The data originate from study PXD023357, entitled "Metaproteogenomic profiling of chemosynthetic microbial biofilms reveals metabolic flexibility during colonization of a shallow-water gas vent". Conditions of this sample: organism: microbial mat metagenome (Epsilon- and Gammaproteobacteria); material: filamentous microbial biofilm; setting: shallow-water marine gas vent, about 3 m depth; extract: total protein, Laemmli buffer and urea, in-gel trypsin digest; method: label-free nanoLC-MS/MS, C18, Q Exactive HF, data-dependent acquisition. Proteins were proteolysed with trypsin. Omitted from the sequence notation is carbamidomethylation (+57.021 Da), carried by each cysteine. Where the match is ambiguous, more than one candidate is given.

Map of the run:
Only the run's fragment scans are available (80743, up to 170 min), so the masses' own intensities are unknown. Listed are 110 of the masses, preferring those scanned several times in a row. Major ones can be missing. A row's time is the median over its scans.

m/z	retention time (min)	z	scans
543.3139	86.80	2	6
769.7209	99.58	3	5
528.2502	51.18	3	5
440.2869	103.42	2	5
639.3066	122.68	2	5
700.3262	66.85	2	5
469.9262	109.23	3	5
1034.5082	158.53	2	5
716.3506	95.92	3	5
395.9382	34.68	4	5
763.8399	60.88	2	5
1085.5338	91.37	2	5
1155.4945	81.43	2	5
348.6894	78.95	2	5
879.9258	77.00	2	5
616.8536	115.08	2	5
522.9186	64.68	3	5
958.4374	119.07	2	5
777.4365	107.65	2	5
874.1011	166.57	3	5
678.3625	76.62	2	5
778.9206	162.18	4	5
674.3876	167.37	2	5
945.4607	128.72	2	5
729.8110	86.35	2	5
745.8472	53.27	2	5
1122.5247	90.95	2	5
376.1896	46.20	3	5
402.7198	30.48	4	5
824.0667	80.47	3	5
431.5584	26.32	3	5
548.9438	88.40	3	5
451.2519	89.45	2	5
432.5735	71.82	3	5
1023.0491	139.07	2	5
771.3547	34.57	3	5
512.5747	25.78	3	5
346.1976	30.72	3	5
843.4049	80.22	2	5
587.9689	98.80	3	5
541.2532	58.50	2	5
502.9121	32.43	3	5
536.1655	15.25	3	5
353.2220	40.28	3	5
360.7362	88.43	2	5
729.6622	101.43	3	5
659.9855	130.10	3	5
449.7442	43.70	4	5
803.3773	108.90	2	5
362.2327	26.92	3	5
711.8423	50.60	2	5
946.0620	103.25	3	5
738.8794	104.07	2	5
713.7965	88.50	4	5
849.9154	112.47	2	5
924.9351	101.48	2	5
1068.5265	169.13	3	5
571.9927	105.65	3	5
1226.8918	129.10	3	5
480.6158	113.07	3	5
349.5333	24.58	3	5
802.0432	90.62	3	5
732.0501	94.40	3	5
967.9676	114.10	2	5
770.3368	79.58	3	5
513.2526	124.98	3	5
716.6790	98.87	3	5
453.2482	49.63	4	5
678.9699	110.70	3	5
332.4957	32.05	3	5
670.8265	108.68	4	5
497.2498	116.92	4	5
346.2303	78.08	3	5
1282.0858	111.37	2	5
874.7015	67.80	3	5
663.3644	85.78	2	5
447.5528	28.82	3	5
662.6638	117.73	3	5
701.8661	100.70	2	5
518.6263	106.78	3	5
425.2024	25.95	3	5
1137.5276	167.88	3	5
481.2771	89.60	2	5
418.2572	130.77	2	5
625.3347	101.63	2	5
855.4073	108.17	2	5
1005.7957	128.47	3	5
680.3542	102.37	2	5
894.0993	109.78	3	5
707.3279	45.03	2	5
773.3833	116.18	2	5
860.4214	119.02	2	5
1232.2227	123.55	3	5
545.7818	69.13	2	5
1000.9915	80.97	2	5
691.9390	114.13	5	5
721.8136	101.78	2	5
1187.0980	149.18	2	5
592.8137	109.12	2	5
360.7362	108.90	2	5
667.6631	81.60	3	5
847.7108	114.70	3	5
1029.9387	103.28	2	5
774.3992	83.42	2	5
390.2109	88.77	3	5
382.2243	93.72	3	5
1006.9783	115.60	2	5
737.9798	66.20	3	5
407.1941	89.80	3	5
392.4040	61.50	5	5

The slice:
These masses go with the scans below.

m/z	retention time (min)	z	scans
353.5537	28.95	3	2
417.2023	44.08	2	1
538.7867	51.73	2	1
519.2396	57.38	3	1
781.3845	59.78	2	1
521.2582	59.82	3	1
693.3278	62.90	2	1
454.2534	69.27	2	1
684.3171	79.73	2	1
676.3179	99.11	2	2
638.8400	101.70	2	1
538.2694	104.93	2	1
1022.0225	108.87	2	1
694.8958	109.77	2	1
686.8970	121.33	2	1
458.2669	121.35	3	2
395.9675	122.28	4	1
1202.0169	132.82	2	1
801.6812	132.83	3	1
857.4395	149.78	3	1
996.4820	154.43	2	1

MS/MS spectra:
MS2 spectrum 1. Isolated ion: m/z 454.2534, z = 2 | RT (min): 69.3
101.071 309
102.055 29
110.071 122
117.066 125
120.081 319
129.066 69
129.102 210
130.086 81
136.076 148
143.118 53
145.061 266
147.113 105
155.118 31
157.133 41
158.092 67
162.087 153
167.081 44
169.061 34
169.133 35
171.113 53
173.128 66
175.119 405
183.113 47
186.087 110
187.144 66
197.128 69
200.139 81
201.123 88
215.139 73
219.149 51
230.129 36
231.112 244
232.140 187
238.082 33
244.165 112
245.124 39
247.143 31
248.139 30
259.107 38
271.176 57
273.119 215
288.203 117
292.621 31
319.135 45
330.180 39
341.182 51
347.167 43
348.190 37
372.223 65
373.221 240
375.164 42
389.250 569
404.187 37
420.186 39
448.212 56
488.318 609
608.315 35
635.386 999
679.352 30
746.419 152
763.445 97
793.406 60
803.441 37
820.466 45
Suggested sequence: SGQFVTLR
Confidence: very strong
Next best: none close
Labelled peaks:
ion	m/z
immonium Q	101.071
a2	117.066
immonium F	120.081
b2	145.061
y1-NH3	158.092
internal VT-CO	173.128
y1	175.119
internal VT-H2O	183.113
internal GQ	186.087
internal TL-CO	187.144
internal TL-H2O	197.128
internal VT	201.123
internal TL	215.139
internal FV-CO	219.149
a3	245.124
internal FV	247.143
y2-NH3	271.176
b3	273.119
y2	288.203
internal FVT-H2O	330.180
internal FVT	348.190
y3-NH3	372.223
y6-H2O 2+	373.221
y3	389.250
b4	420.186
y4	488.318
y5	635.386
y6-NH3	746.419
y6	763.445
y7-NH3	803.441
y7	820.466

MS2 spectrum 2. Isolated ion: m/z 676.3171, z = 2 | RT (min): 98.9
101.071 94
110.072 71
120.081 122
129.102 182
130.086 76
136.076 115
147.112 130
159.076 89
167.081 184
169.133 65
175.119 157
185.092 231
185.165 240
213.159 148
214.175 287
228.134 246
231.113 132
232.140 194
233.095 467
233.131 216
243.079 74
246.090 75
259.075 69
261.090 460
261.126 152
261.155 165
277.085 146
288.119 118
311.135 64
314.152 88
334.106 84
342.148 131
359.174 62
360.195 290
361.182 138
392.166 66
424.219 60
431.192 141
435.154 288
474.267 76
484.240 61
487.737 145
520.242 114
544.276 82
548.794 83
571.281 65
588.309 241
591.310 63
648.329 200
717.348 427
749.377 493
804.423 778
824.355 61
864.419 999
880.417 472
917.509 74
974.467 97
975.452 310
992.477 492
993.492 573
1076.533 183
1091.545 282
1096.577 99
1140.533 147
Suggested sequence: unassigned

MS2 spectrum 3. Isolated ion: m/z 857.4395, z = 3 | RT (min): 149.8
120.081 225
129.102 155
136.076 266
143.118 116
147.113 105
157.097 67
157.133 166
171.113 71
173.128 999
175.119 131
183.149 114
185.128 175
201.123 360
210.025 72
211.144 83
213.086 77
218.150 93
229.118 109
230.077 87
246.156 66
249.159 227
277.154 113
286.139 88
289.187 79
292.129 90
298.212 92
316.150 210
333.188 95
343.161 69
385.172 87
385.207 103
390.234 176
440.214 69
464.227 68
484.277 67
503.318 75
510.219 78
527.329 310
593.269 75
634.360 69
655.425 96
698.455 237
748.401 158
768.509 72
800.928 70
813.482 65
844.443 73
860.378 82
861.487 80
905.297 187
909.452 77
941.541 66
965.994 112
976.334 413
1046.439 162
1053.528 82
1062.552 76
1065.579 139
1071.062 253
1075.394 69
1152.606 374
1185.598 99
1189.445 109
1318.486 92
Suggested sequence: SIDNPILSNHNNVSGFLNMLTAAK
Confidence: very strong
Next best: none close
Labelled peaks:
ion	m/z
immonium F	120.081
y1-H2O	129.102
y1	147.113
a2	173.128
internal PI-CO	183.149
b2	201.123
internal PI	211.144
y2	218.150
internal ID	229.118
internal DN	230.077
y3	289.187
internal SGF	292.129
b3	316.150
internal IDN	343.161
y4	390.234
internal IDNP	440.214
y5	503.318
b5-NH3	510.219
y6	634.360
y7	748.401
y8	861.487
y17 2+	909.452
y18 2+	965.994
y20-NH3 2+	1062.552
y10	1065.579
y20 2+	1071.062
y11	1152.606
y22 2+	1185.598

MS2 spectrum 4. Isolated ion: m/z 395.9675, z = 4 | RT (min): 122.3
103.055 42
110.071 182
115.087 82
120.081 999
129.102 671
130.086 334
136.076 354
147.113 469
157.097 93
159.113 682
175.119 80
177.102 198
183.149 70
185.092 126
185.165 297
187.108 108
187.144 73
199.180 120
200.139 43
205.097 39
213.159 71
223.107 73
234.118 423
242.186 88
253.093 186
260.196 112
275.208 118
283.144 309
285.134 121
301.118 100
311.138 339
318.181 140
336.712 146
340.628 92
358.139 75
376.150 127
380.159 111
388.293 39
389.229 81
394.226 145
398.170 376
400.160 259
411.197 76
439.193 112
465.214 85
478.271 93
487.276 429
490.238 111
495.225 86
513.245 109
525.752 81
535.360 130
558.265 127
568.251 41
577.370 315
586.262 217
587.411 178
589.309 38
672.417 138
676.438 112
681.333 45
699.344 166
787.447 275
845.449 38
Suggested sequence: FYSPLSVDHFLKK
Confidence: very strong
Next best: none close
Labelled peaks:
ion	m/z
immonium H	110.071
immonium F	120.081
y1-H2O	129.102
y1-NH3	130.086
immonium Y	136.076
y1	147.113
internal SP-CO	157.097
internal SV-CO	159.113
internal SP	185.092
internal SV	187.108
internal LK	242.186
internal DH	253.093
y2	275.208
a2	283.144
internal HF	285.134
b2	311.138
y5 2+	336.712
b3-H2O	380.159
y3	388.293
y6 2+	394.226
b3	398.170
internal DHF	400.160
internal SVDH	439.193
y8-H2O 2+	478.271
y8 2+	487.276
b4	495.225
internal DHFL	513.245
y4	535.360
y5	672.417
y6	787.447

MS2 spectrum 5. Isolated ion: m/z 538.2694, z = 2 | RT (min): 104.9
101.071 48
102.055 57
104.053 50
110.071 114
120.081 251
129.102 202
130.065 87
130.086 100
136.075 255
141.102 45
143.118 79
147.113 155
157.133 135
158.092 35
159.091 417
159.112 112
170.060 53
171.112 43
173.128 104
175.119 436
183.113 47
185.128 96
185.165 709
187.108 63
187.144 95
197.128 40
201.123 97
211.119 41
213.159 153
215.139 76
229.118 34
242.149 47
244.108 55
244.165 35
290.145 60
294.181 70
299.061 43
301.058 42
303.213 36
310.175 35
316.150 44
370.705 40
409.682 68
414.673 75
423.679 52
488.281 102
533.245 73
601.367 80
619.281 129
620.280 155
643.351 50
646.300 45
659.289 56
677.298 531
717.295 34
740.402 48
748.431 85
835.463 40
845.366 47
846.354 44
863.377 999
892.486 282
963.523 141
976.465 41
Suggested sequence: VIWGSGWDR
Confidence: very strong
Next best: none close
Labelled peaks:
ion	m/z
y1-NH3	158.092
immonium W	159.091
y1	175.119
a2	185.165
b2	213.159
internal WG	244.108
y2	290.145
y7-NH3 2+	423.679
y4	533.245
y5	620.280
y6-H2O	659.289
y6	677.298
y7-H2O	845.366
y7-NH3	846.354
y7	863.377
y8	976.465
Likely also present: LAGSFIVVDR (2+), giving b2 185.128, b3 242.149, y4 488.281, y5 601.367, y6 748.431, y7 835.463, y8 892.486, y9 963.523

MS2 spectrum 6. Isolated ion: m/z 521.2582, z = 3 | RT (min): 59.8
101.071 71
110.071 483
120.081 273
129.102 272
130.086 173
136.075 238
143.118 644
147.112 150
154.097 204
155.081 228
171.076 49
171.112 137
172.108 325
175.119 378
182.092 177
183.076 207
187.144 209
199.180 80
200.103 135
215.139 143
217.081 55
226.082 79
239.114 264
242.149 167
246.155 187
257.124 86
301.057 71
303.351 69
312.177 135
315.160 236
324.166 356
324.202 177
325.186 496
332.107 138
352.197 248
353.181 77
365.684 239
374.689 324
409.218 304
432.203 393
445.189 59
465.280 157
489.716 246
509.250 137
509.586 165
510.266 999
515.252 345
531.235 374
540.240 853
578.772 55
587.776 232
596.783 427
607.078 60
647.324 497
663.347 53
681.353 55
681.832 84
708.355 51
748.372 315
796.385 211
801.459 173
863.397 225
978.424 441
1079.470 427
Suggested sequence: no reliable match

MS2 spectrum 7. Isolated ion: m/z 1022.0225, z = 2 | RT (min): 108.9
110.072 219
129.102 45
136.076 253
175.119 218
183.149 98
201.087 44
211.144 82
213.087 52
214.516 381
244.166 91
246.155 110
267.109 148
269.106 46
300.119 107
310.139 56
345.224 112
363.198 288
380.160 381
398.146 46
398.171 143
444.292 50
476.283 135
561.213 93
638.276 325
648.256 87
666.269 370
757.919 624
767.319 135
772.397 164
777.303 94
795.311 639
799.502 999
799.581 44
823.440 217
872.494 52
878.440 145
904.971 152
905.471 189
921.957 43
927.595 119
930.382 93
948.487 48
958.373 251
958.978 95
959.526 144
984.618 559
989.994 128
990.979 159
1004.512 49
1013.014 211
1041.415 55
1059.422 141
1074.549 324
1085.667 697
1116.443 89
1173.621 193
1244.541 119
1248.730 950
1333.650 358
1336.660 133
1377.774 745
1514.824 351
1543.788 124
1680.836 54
Suggested sequence: FSYMHEYTGKPLLLSTR
Confidence: very strong
Next best: none close
Labelled peaks:
ion	m/z
immonium H	110.072
immonium Y	136.076
y1	175.119
internal PL-CO	183.149
internal PL	211.144
internal HE	267.109
internal MH	269.106
y3	363.198
b3-H2O	380.160
internal MHE	398.146
b3	398.171
y4	476.283
internal YMHE	561.213
a5	638.276
b5-H2O	648.256
b5	666.269
y13 2+	757.919
a6	767.319
b6-H2O	777.303
b6	795.311
y7	799.502
y14 2+	823.440
y15 2+	904.971
y15 2+ M+1	905.471
y8	927.595
a7	930.382
y16 2+	948.487
b7	958.373
y9	984.618
prec-H2O 2+	1013.014
b8-H2O	1041.415
b8	1059.422
y10	1085.667
b9	1116.443
b10	1244.541
y11	1248.730
y12	1377.774
y13	1514.824
b14	1680.836

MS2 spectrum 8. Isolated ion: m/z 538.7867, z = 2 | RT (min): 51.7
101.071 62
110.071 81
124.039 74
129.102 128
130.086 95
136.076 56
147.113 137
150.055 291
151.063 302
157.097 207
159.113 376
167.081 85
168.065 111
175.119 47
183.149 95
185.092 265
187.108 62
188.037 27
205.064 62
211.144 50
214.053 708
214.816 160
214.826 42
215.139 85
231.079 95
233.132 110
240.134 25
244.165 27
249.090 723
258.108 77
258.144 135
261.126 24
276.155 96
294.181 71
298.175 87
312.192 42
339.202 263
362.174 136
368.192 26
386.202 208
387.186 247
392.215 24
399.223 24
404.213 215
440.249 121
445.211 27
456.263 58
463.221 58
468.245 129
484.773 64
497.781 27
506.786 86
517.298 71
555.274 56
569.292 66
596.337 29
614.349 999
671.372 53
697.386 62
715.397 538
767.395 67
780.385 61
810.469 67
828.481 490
Suggested sequence: TM[Oxidation]ITPIQEK
Confidence: very strong
Next best: none close
Labelled peaks:
ion	m/z
immonium Q	101.071
y1-H2O	129.102
y1-NH3	130.086
y1	147.113
internal PI-CO	183.149
b2-CH4SO	185.092
internal PI	211.144
internal IT	215.139
b2-H2O	231.079
internal M[Oxidation]I-CO	233.132
b2	249.090
internal QE	258.108
y2-H2O	258.144
internal M[Oxidation]I	261.126
y2	276.155
internal ITP-H2O	294.181
b3-CH4SO	298.175
internal ITP	312.192
internal PIQ	339.202
b3	362.174
y3-H2O	386.202
y3-NH3	387.186
b4-CH4SO	399.223
y3	404.213
internal TPIQ	440.249
b4-H2O	445.211
b4	463.221
internal PIQE	468.245
prec-CH4SO 2+	506.786
y4	517.298
y5-H2O	596.337
y5	614.349
y6-H2O	697.386
y6	715.397
y7-H2O	810.469
y7	828.481

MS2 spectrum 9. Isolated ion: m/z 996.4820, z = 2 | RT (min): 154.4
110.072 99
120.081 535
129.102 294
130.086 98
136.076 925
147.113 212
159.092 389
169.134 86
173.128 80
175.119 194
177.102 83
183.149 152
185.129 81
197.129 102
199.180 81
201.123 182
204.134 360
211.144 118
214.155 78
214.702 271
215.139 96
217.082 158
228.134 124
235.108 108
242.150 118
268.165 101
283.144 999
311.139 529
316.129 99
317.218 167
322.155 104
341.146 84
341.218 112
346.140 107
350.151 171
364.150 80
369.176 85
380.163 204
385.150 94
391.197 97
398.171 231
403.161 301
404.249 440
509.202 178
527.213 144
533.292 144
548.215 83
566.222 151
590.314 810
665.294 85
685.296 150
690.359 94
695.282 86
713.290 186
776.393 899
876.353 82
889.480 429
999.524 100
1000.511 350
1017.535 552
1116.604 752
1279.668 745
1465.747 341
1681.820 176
Suggested sequence: YFSEWYVQLWGESLGK
Confidence: very strong
Next best: none close
Labelled peaks:
ion	m/z
immonium F	120.081
y1-H2O	129.102
y1-NH3	130.086
immonium Y	136.076
y1	147.113
immonium W	159.092
internal SL-CO	173.128
internal SL	201.123
y2	204.134
internal QL-CO	214.155
internal SE	217.082
internal VQ	228.134
internal FS	235.108
internal QL	242.150
a2	283.144
b2	311.139
internal EW	316.129
y3	317.218
internal WY-CO	322.155
internal VQL	341.218
internal FSE-H2O	346.140
internal WY	350.151
internal FSE	364.150
b3-H2O	380.163
internal SEW-H2O	385.150
internal YVQ	391.197
b3	398.171
internal SEW	403.161
y4	404.249
b4-H2O	509.202
b4	527.213
y5	533.292
internal SEWY	566.222
y6	590.314
a5	685.296
b5-H2O	695.282
b5	713.290
y7	776.393
b6	876.353
y8	889.480
y9-H2O	999.524
y9-NH3	1000.511
y9	1017.535
y10	1116.604
y11	1279.668
y12	1465.747
y14	1681.820

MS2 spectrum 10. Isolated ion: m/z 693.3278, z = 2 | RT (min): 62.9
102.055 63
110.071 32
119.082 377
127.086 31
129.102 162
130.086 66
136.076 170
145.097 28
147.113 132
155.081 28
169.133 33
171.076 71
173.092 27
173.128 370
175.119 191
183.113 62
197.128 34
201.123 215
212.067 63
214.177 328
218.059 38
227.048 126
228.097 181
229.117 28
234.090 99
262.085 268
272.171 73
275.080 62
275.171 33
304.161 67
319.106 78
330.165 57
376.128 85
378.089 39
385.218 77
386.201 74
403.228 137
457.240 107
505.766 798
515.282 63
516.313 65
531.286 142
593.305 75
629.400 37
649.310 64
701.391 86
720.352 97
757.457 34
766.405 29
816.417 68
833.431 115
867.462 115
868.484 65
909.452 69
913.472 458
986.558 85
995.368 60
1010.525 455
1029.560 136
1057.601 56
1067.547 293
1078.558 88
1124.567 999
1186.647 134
Suggested sequence: TCGGPPN[Deamidated]GIQVER
Confidence: very strong
Next best: none close
Labelled peaks:
ion	m/z
immonium E	102.055
internal GP-CO	127.086
internal GP	155.081
y1	175.119
internal VE-CO	201.123
internal CG	218.059
internal VE	229.117
a2	234.090
b2	262.085
internal CGG	275.080
y2	304.161
b3	319.106
b4	376.128
y3-H2O	385.218
y3-NH3	386.201
y3	403.228
y8 2+	457.240
y9 2+	505.766
y4	531.286
y6	701.391
y7	816.417
y8	913.472
y9	1010.525
y10	1067.547
y11	1124.567

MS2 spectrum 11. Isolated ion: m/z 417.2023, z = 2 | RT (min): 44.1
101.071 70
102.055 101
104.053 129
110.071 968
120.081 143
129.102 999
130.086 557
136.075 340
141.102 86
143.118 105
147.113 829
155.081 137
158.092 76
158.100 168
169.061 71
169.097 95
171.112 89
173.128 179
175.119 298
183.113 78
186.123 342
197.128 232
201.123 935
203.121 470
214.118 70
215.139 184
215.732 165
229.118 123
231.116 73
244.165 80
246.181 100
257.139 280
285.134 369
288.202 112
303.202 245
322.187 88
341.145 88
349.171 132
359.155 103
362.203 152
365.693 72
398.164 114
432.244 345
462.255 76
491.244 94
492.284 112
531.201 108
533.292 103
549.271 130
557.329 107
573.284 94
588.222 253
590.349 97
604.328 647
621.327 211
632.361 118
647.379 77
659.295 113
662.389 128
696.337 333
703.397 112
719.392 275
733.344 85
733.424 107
Suggested sequence: HFMDGVK
Confidence: strong
Next best: none close
Labelled peaks:
ion	m/z
immonium M	104.053
immonium H	110.071
immonium F	120.081
y1-H2O	129.102
y1-NH3	130.086
y1	147.113
y2	246.181
a2	257.139
b2	285.134
y3	303.202
b3-H2O	398.164
b4	531.201
y5	549.271
b5	588.222
y6	696.337

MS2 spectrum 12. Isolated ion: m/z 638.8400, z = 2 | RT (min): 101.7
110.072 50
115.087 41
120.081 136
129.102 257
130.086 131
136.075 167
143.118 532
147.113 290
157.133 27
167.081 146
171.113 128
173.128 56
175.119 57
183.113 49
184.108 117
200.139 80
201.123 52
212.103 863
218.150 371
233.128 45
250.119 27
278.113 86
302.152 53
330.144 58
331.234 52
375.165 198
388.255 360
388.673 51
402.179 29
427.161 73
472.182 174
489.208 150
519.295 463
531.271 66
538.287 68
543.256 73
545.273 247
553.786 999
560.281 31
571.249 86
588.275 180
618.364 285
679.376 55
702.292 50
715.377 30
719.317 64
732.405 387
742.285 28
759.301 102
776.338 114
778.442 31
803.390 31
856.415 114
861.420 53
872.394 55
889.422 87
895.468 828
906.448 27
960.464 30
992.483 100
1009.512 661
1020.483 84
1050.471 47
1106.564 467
Suggested sequence: AVPNYNVMGIAK
Confidence: very strong
Next best: none close
Labelled peaks:
ion	m/z
y1-H2O	129.102
y1-NH3	130.086
immonium Y	136.075
a2	143.118
y1	147.113
b2	171.113
internal PN-CO	184.108
y2-H2O	200.139
y2-NH3	201.123
internal PN	212.103
y2	218.150
internal NY-CO	250.119
internal NY	278.113
internal MGI	302.152
y3	331.234
internal PNY	375.165
y4	388.255
internal NVMG	402.179
internal PNYN	489.208
y5	519.295
b5	545.273
y10 2+	553.786
internal PNYNV	588.275
y6	618.364
y7-NH3	715.377
internal PNYNVM	719.317
y7	732.405
b8-NH3	872.394
b8	889.422
y8	895.468
y9-NH3	992.483
y9	1009.512
y10	1106.564

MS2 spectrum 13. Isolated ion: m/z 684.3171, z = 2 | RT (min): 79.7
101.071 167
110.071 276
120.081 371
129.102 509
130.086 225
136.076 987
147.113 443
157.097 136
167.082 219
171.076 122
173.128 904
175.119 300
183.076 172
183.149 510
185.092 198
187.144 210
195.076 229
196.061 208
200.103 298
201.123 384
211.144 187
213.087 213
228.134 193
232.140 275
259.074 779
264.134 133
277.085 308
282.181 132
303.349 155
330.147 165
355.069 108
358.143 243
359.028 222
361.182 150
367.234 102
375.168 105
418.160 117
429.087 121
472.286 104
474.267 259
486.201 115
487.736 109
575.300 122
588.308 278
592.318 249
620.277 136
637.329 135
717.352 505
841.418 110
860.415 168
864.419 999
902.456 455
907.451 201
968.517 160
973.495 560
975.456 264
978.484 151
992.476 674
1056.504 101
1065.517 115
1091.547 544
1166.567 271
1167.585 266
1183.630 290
Suggested sequence: unidentified

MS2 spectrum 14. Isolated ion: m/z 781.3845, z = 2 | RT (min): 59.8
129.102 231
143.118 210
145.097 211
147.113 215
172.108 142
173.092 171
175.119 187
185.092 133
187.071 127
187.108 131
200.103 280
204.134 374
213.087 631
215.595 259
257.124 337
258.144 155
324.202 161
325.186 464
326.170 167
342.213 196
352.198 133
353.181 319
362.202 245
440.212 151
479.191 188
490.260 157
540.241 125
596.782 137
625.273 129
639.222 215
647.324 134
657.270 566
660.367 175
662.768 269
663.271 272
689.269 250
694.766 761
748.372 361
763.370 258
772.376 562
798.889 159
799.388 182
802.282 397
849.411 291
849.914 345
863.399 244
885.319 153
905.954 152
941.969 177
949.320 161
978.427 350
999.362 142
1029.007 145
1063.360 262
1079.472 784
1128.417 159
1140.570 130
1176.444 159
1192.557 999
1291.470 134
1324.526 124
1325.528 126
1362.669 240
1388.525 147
Suggested sequence: unassigned

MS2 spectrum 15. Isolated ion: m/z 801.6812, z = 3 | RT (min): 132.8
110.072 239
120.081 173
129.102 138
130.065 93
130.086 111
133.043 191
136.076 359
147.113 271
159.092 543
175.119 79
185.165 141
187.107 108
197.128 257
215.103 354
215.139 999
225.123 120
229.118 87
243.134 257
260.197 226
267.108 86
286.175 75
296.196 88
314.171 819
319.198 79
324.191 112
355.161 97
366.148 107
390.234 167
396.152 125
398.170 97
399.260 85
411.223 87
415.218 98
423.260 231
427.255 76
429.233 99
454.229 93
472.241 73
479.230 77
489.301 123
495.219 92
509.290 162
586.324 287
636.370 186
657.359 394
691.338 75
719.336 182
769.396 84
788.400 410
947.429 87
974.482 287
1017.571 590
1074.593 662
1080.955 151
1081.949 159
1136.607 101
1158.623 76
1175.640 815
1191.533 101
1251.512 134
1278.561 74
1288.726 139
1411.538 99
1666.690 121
Suggested sequence: ELVEEHPMCSGCWMAYYIK
Confidence: very strong
Next best: none close
Labelled peaks:
ion	m/z
immonium H	110.072
y1-H2O	129.102
y1-NH3	130.086
immonium C(cam)	133.043
immonium Y	136.076
y1	147.113
immonium W	159.092
a2	215.139
b2-H2O	225.123
internal VE	229.118
b2	243.134
y2	260.197
internal EH	267.108
b3-H2O	324.191
internal MAY	366.148
internal EEH	396.152
internal AYY	398.170
y3	423.260
y7-NH3 2+	479.230
internal VEEH	495.219
y4	586.324
y5	657.359
b6-H2O	719.336
y6	788.400
b8-H2O	947.429
y7	974.482
y17 2+	1080.955
y9	1191.533
b11-H2O	1251.512
y10	1278.561
b12-H2O	1411.538
y13	1666.690
Likely also present: VDVITGPGNIFVATAK (2+), giving b2 215.103, b3 314.171, y3 319.198, y4 390.234, b4 427.255, y5 489.301, y6 636.370, y10 1017.571, y11 1074.593, y12 1175.640, y13 1288.726

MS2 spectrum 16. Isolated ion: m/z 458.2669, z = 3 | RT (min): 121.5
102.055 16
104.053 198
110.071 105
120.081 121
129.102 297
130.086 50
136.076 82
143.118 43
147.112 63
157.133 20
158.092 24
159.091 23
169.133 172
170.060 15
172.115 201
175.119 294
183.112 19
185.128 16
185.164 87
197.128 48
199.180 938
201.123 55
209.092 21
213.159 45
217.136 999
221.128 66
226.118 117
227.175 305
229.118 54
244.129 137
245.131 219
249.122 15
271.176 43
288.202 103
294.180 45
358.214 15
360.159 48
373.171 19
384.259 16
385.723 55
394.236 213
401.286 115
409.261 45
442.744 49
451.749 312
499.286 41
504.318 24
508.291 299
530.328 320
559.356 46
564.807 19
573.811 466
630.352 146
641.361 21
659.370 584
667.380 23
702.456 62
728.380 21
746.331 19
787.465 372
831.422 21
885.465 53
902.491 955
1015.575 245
Suggested sequence: LLMIDKEELLR
Confidence: very strong
Next best: none close
Labelled peaks:
ion	m/z
immonium E	102.055
immonium M	104.053
y1-NH3	158.092
y1	175.119
a2	199.180
internal ID-CO	201.123
internal LM-CO	217.136
b2	227.175
internal ID	229.118
internal DK	244.129
internal LM	245.131
y2-NH3	271.176
y2	288.202
b3	358.214
internal MID	360.159
internal DKE	373.171
y3-NH3	384.259
y6-NH3 2+	385.723
y6 2+	394.236
y3	401.286
y7-H2O 2+	442.744
y7 2+	451.749
y8-H2O 2+	499.286
y8 2+	508.291
y4	530.328
y9-H2O 2+	564.807
y9 2+	573.811
y10 2+	630.352
y5-H2O	641.361
y5	659.370
y6	787.465
y7-NH3	885.465
y7	902.491
y8	1015.575

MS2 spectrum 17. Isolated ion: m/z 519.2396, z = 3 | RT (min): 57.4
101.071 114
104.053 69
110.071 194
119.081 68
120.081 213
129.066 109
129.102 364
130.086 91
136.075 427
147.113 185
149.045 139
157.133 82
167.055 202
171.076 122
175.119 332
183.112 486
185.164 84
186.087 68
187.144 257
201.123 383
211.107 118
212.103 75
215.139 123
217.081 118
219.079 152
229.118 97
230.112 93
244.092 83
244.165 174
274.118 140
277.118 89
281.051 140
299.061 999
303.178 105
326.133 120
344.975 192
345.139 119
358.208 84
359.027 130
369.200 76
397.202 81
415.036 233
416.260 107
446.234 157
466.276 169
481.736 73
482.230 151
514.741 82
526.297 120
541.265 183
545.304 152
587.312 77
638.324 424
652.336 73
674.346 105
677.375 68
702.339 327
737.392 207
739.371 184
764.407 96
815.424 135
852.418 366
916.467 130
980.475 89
Suggested sequence: EVDMTQDVGDYKR
Confidence: very strong
Next best: none close
Labelled peaks:
ion	m/z
immonium Q	101.071
immonium M	104.053
immonium Y	136.075
y1	175.119
a2	201.123
b2-H2O	211.107
b2	229.118
b3-H2O	326.133
internal TQD	345.139
y6 2+	369.200
y3	466.276
y8-H2O 2+	481.736
y8-NH3 2+	482.230
y9 2+	541.265
y5	638.324
y6	737.392
y7	852.418
y8	980.475

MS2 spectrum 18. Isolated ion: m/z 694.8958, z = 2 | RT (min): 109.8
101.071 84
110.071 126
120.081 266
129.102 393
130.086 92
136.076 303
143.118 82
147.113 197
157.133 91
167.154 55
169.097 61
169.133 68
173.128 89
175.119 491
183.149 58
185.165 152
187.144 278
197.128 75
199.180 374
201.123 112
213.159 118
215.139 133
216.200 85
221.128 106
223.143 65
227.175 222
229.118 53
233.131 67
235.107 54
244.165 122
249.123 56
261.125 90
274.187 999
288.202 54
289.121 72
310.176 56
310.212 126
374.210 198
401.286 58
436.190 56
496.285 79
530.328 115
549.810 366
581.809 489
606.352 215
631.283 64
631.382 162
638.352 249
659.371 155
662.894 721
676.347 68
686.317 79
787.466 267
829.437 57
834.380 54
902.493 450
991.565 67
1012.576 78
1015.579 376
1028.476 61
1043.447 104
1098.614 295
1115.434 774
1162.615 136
Relative to scan 16, the neutral mass is about 16.00 Da heavier. The peaks in common include that scan's y1, y2, y3, y4, y5, y6, y7 and y8. Moved by the same mass, divided by the ion's charge: that scan's b3 to 374.210, y9 2+ to 581.809, y10 2+ to 638.352.
Suggested sequence: LLM[Oxidation]IDKEELLR
Confidence: very strong
Next best: none close
Labelled peaks:
ion	m/z
y1	175.119
a2	199.180
b2	227.175
y2	288.202
b3-CH4SO	310.212
b3	374.210
y3	401.286
y4	530.328
y9-CH4SO 2+	549.810
y9 2+	581.809
y10-CH4SO 2+	606.352
y10 2+	638.352
y5	659.371
prec-CH4SO 2+	662.894
y6	787.466
y7	902.493
y8	1015.579
y9-CH4SO	1098.614
y9	1162.615

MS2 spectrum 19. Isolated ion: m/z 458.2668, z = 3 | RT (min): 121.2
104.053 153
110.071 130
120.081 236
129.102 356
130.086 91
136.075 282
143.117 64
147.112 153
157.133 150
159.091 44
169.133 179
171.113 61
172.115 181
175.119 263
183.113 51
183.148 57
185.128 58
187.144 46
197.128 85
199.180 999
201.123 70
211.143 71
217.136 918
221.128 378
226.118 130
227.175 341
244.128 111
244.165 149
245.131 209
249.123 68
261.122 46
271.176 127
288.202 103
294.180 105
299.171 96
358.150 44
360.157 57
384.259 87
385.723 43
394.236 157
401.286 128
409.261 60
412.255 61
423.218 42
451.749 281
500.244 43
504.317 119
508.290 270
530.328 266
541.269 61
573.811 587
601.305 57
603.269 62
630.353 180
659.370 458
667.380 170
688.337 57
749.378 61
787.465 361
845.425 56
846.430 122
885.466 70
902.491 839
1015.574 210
Same precursor as scan 16 and at about the same time. Recurring here: that scan's y6, y6 2+, y7, y7 2+, y8, y8 2+, y9 2+ and y10 2+.
Suggested sequence: LLMIDKEELLR
Confidence: very strong
Next best: none close
Labelled peaks:
ion	m/z
immonium M	104.053
y1	175.119
a2	199.180
internal LM-CO	217.136
b2	227.175
internal DK	244.128
internal LM	245.131
y2-NH3	271.176
y2	288.202
internal MID	360.157
y3-NH3	384.259
y6-NH3 2+	385.723
y6 2+	394.236
y3	401.286
y7 2+	451.749
y8 2+	508.290
y4	530.328
y9 2+	573.811
y10 2+	630.353
y5	659.370
y6	787.465
y7-NH3	885.466
y7	902.491
y8	1015.574

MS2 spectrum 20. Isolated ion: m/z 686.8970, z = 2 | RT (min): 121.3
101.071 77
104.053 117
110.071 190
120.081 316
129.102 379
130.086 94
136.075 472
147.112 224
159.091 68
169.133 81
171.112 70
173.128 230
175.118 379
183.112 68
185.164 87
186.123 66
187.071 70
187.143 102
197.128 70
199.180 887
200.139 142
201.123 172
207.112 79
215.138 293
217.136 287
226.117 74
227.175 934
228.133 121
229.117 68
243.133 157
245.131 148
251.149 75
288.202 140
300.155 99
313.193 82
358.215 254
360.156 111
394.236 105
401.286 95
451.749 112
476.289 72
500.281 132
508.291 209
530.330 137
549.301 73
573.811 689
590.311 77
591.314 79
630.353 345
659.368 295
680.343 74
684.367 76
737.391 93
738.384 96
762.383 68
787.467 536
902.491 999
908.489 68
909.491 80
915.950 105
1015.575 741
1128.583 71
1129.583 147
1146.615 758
Same neutral mass as scan 16, at another charge and at about the same time. Recurring here: scan 16's y6, y6 2+, y7, y7 2+, y8, y8 2+, y9 2+ and y10 2+.
Suggested sequence: LLMIDKEELLR
Confidence: very strong
Next best: none close
Labelled peaks:
ion	m/z
immonium M	104.053
y1	175.118
a2	199.180
internal ID-CO	201.123
internal EL-CO	215.138
internal LM-CO	217.136
b2	227.175
internal ID	229.117
internal EL	243.133
internal LM	245.131
y2	288.202
b3	358.215
internal MID	360.156
y6 2+	394.236
y3	401.286
y7 2+	451.749
y8 2+	508.291
y4	530.330
y9 2+	573.811
y10 2+	630.353
y5	659.368
y6	787.467
y7	902.491
y8	1015.575
y9-NH3	1129.583
y9	1146.615

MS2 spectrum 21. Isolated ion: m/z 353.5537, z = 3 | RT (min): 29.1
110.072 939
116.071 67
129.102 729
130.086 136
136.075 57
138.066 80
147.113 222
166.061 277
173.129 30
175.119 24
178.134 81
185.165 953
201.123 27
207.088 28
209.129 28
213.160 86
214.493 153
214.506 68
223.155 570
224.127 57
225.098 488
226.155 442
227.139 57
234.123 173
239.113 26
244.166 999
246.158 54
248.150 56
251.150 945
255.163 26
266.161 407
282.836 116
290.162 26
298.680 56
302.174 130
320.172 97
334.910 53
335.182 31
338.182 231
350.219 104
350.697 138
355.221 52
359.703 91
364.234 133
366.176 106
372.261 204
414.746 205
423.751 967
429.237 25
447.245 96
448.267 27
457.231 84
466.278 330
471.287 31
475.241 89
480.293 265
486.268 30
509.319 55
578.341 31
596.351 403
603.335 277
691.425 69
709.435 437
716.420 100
Suggested sequence: VIHLSHKPK
Confidence: very strong
Next best: none close
Labelled peaks:
ion	m/z
immonium H	110.072
y1-H2O	129.102
y1-NH3	130.086
y1	147.113
internal LS-CO	173.129
a2	185.165
internal LS	201.123
internal SH-H2O	207.088
b2	213.160
internal IH-CO	223.155
internal SH	225.098
y2-H2O	226.155
y2-NH3	227.139
y2	244.166
internal IH	251.150
y4 2+	255.163
internal HK	266.161
y7 3+	282.836
y5 2+	298.680
internal HLS-H2O	320.172
internal HLS	338.182
b3	350.219
y6 2+	355.221
internal IHL	364.234
y3	372.261
y7-H2O 2+	414.746
y7 2+	423.751
internal LSHK	466.278
y8-H2O 2+	471.287
internal HLSH	475.241
y8 2+	480.293
y4	509.319
y5-H2O	578.341
y5	596.351
y6-H2O	691.425
y6	709.435

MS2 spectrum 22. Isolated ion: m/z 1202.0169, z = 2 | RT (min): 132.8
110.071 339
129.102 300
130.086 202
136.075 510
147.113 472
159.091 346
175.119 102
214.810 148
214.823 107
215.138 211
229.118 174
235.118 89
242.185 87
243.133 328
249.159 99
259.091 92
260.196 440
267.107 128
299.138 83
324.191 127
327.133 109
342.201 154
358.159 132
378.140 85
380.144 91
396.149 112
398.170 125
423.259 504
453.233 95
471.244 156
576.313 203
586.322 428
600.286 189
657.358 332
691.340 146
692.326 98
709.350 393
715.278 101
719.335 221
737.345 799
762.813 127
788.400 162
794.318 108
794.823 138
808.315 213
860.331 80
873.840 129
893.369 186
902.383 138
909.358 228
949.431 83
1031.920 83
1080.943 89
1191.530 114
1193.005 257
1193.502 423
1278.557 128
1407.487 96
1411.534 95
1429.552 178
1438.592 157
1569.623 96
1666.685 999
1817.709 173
The same neutral mass as scan 15, at another charge and at about the same time. Shared peaks include that scan's y3, y4, y5, y6, y9, y10, y13 and y17 2+.
Suggested sequence: ELVEEHPMCSGCWMAYYIK
Confidence: very strong
Next best: none close
Labelled peaks:
ion	m/z
immonium H	110.071
y1-H2O	129.102
y1-NH3	130.086
immonium Y	136.075
y1	147.113
immonium W	159.091
a2	215.138
internal VE	229.118
internal HP	235.118
y2-H2O	242.185
b2	243.133
internal EE	259.091
y2	260.196
internal EH	267.107
internal YY-CO	299.138
b3-H2O	324.191
internal YY	327.133
b3	342.201
internal VEE	358.159
internal EEH-H2O	378.140
internal EEH	396.149
internal AYY	398.170
y3	423.259
b4-H2O	453.233
b4	471.244
y4	586.322
b5	600.286
y5	657.358
a6	709.350
b12 2+	715.278
b6-H2O	719.335
b6	737.345
y6	788.400
b13 2+	808.315
b14 2+	873.840
y14-H2O 2+	893.369
y14 2+	902.383
b15 2+	909.358
y17 2+	1080.943
y9	1191.530
prec-H2O 2+	1193.005
prec-NH3 2+	1193.502
y10	1278.557
b12-H2O	1411.534
b12	1429.552
y11	1438.592
y12	1569.623
y13	1666.685
b15	1817.709

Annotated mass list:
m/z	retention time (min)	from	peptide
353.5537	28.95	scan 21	VIHLSHKPK
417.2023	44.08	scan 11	HFMDGVK
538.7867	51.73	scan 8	TM[Oxidation]ITPIQEK
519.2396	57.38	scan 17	EVDMTQDVGDYKR
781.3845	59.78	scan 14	unassigned
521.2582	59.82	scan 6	unassigned
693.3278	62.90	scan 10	TCGGPPN[Deamidated]GIQVER
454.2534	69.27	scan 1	SGQFVTLR
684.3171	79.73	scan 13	unassigned
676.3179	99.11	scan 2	unassigned
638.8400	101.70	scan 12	AVPNYNVMGIAK
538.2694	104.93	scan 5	VIWGSGWDR
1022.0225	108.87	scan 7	FSYMHEYTGKPLLLSTR
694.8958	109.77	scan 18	LLM[Oxidation]IDKEELLR
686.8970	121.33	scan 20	LLMIDKEELLR
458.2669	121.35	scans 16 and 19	LLMIDKEELLR
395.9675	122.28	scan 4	FYSPLSVDHFLKK
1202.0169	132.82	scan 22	ELVEEHPMCSGCWMAYYIK
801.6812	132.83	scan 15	ELVEEHPMCSGCWMAYYIK
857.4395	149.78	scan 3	SIDNPILSNHNNVSGFLNMLTAAK
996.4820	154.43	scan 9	YFSEWYVQLWGESLGK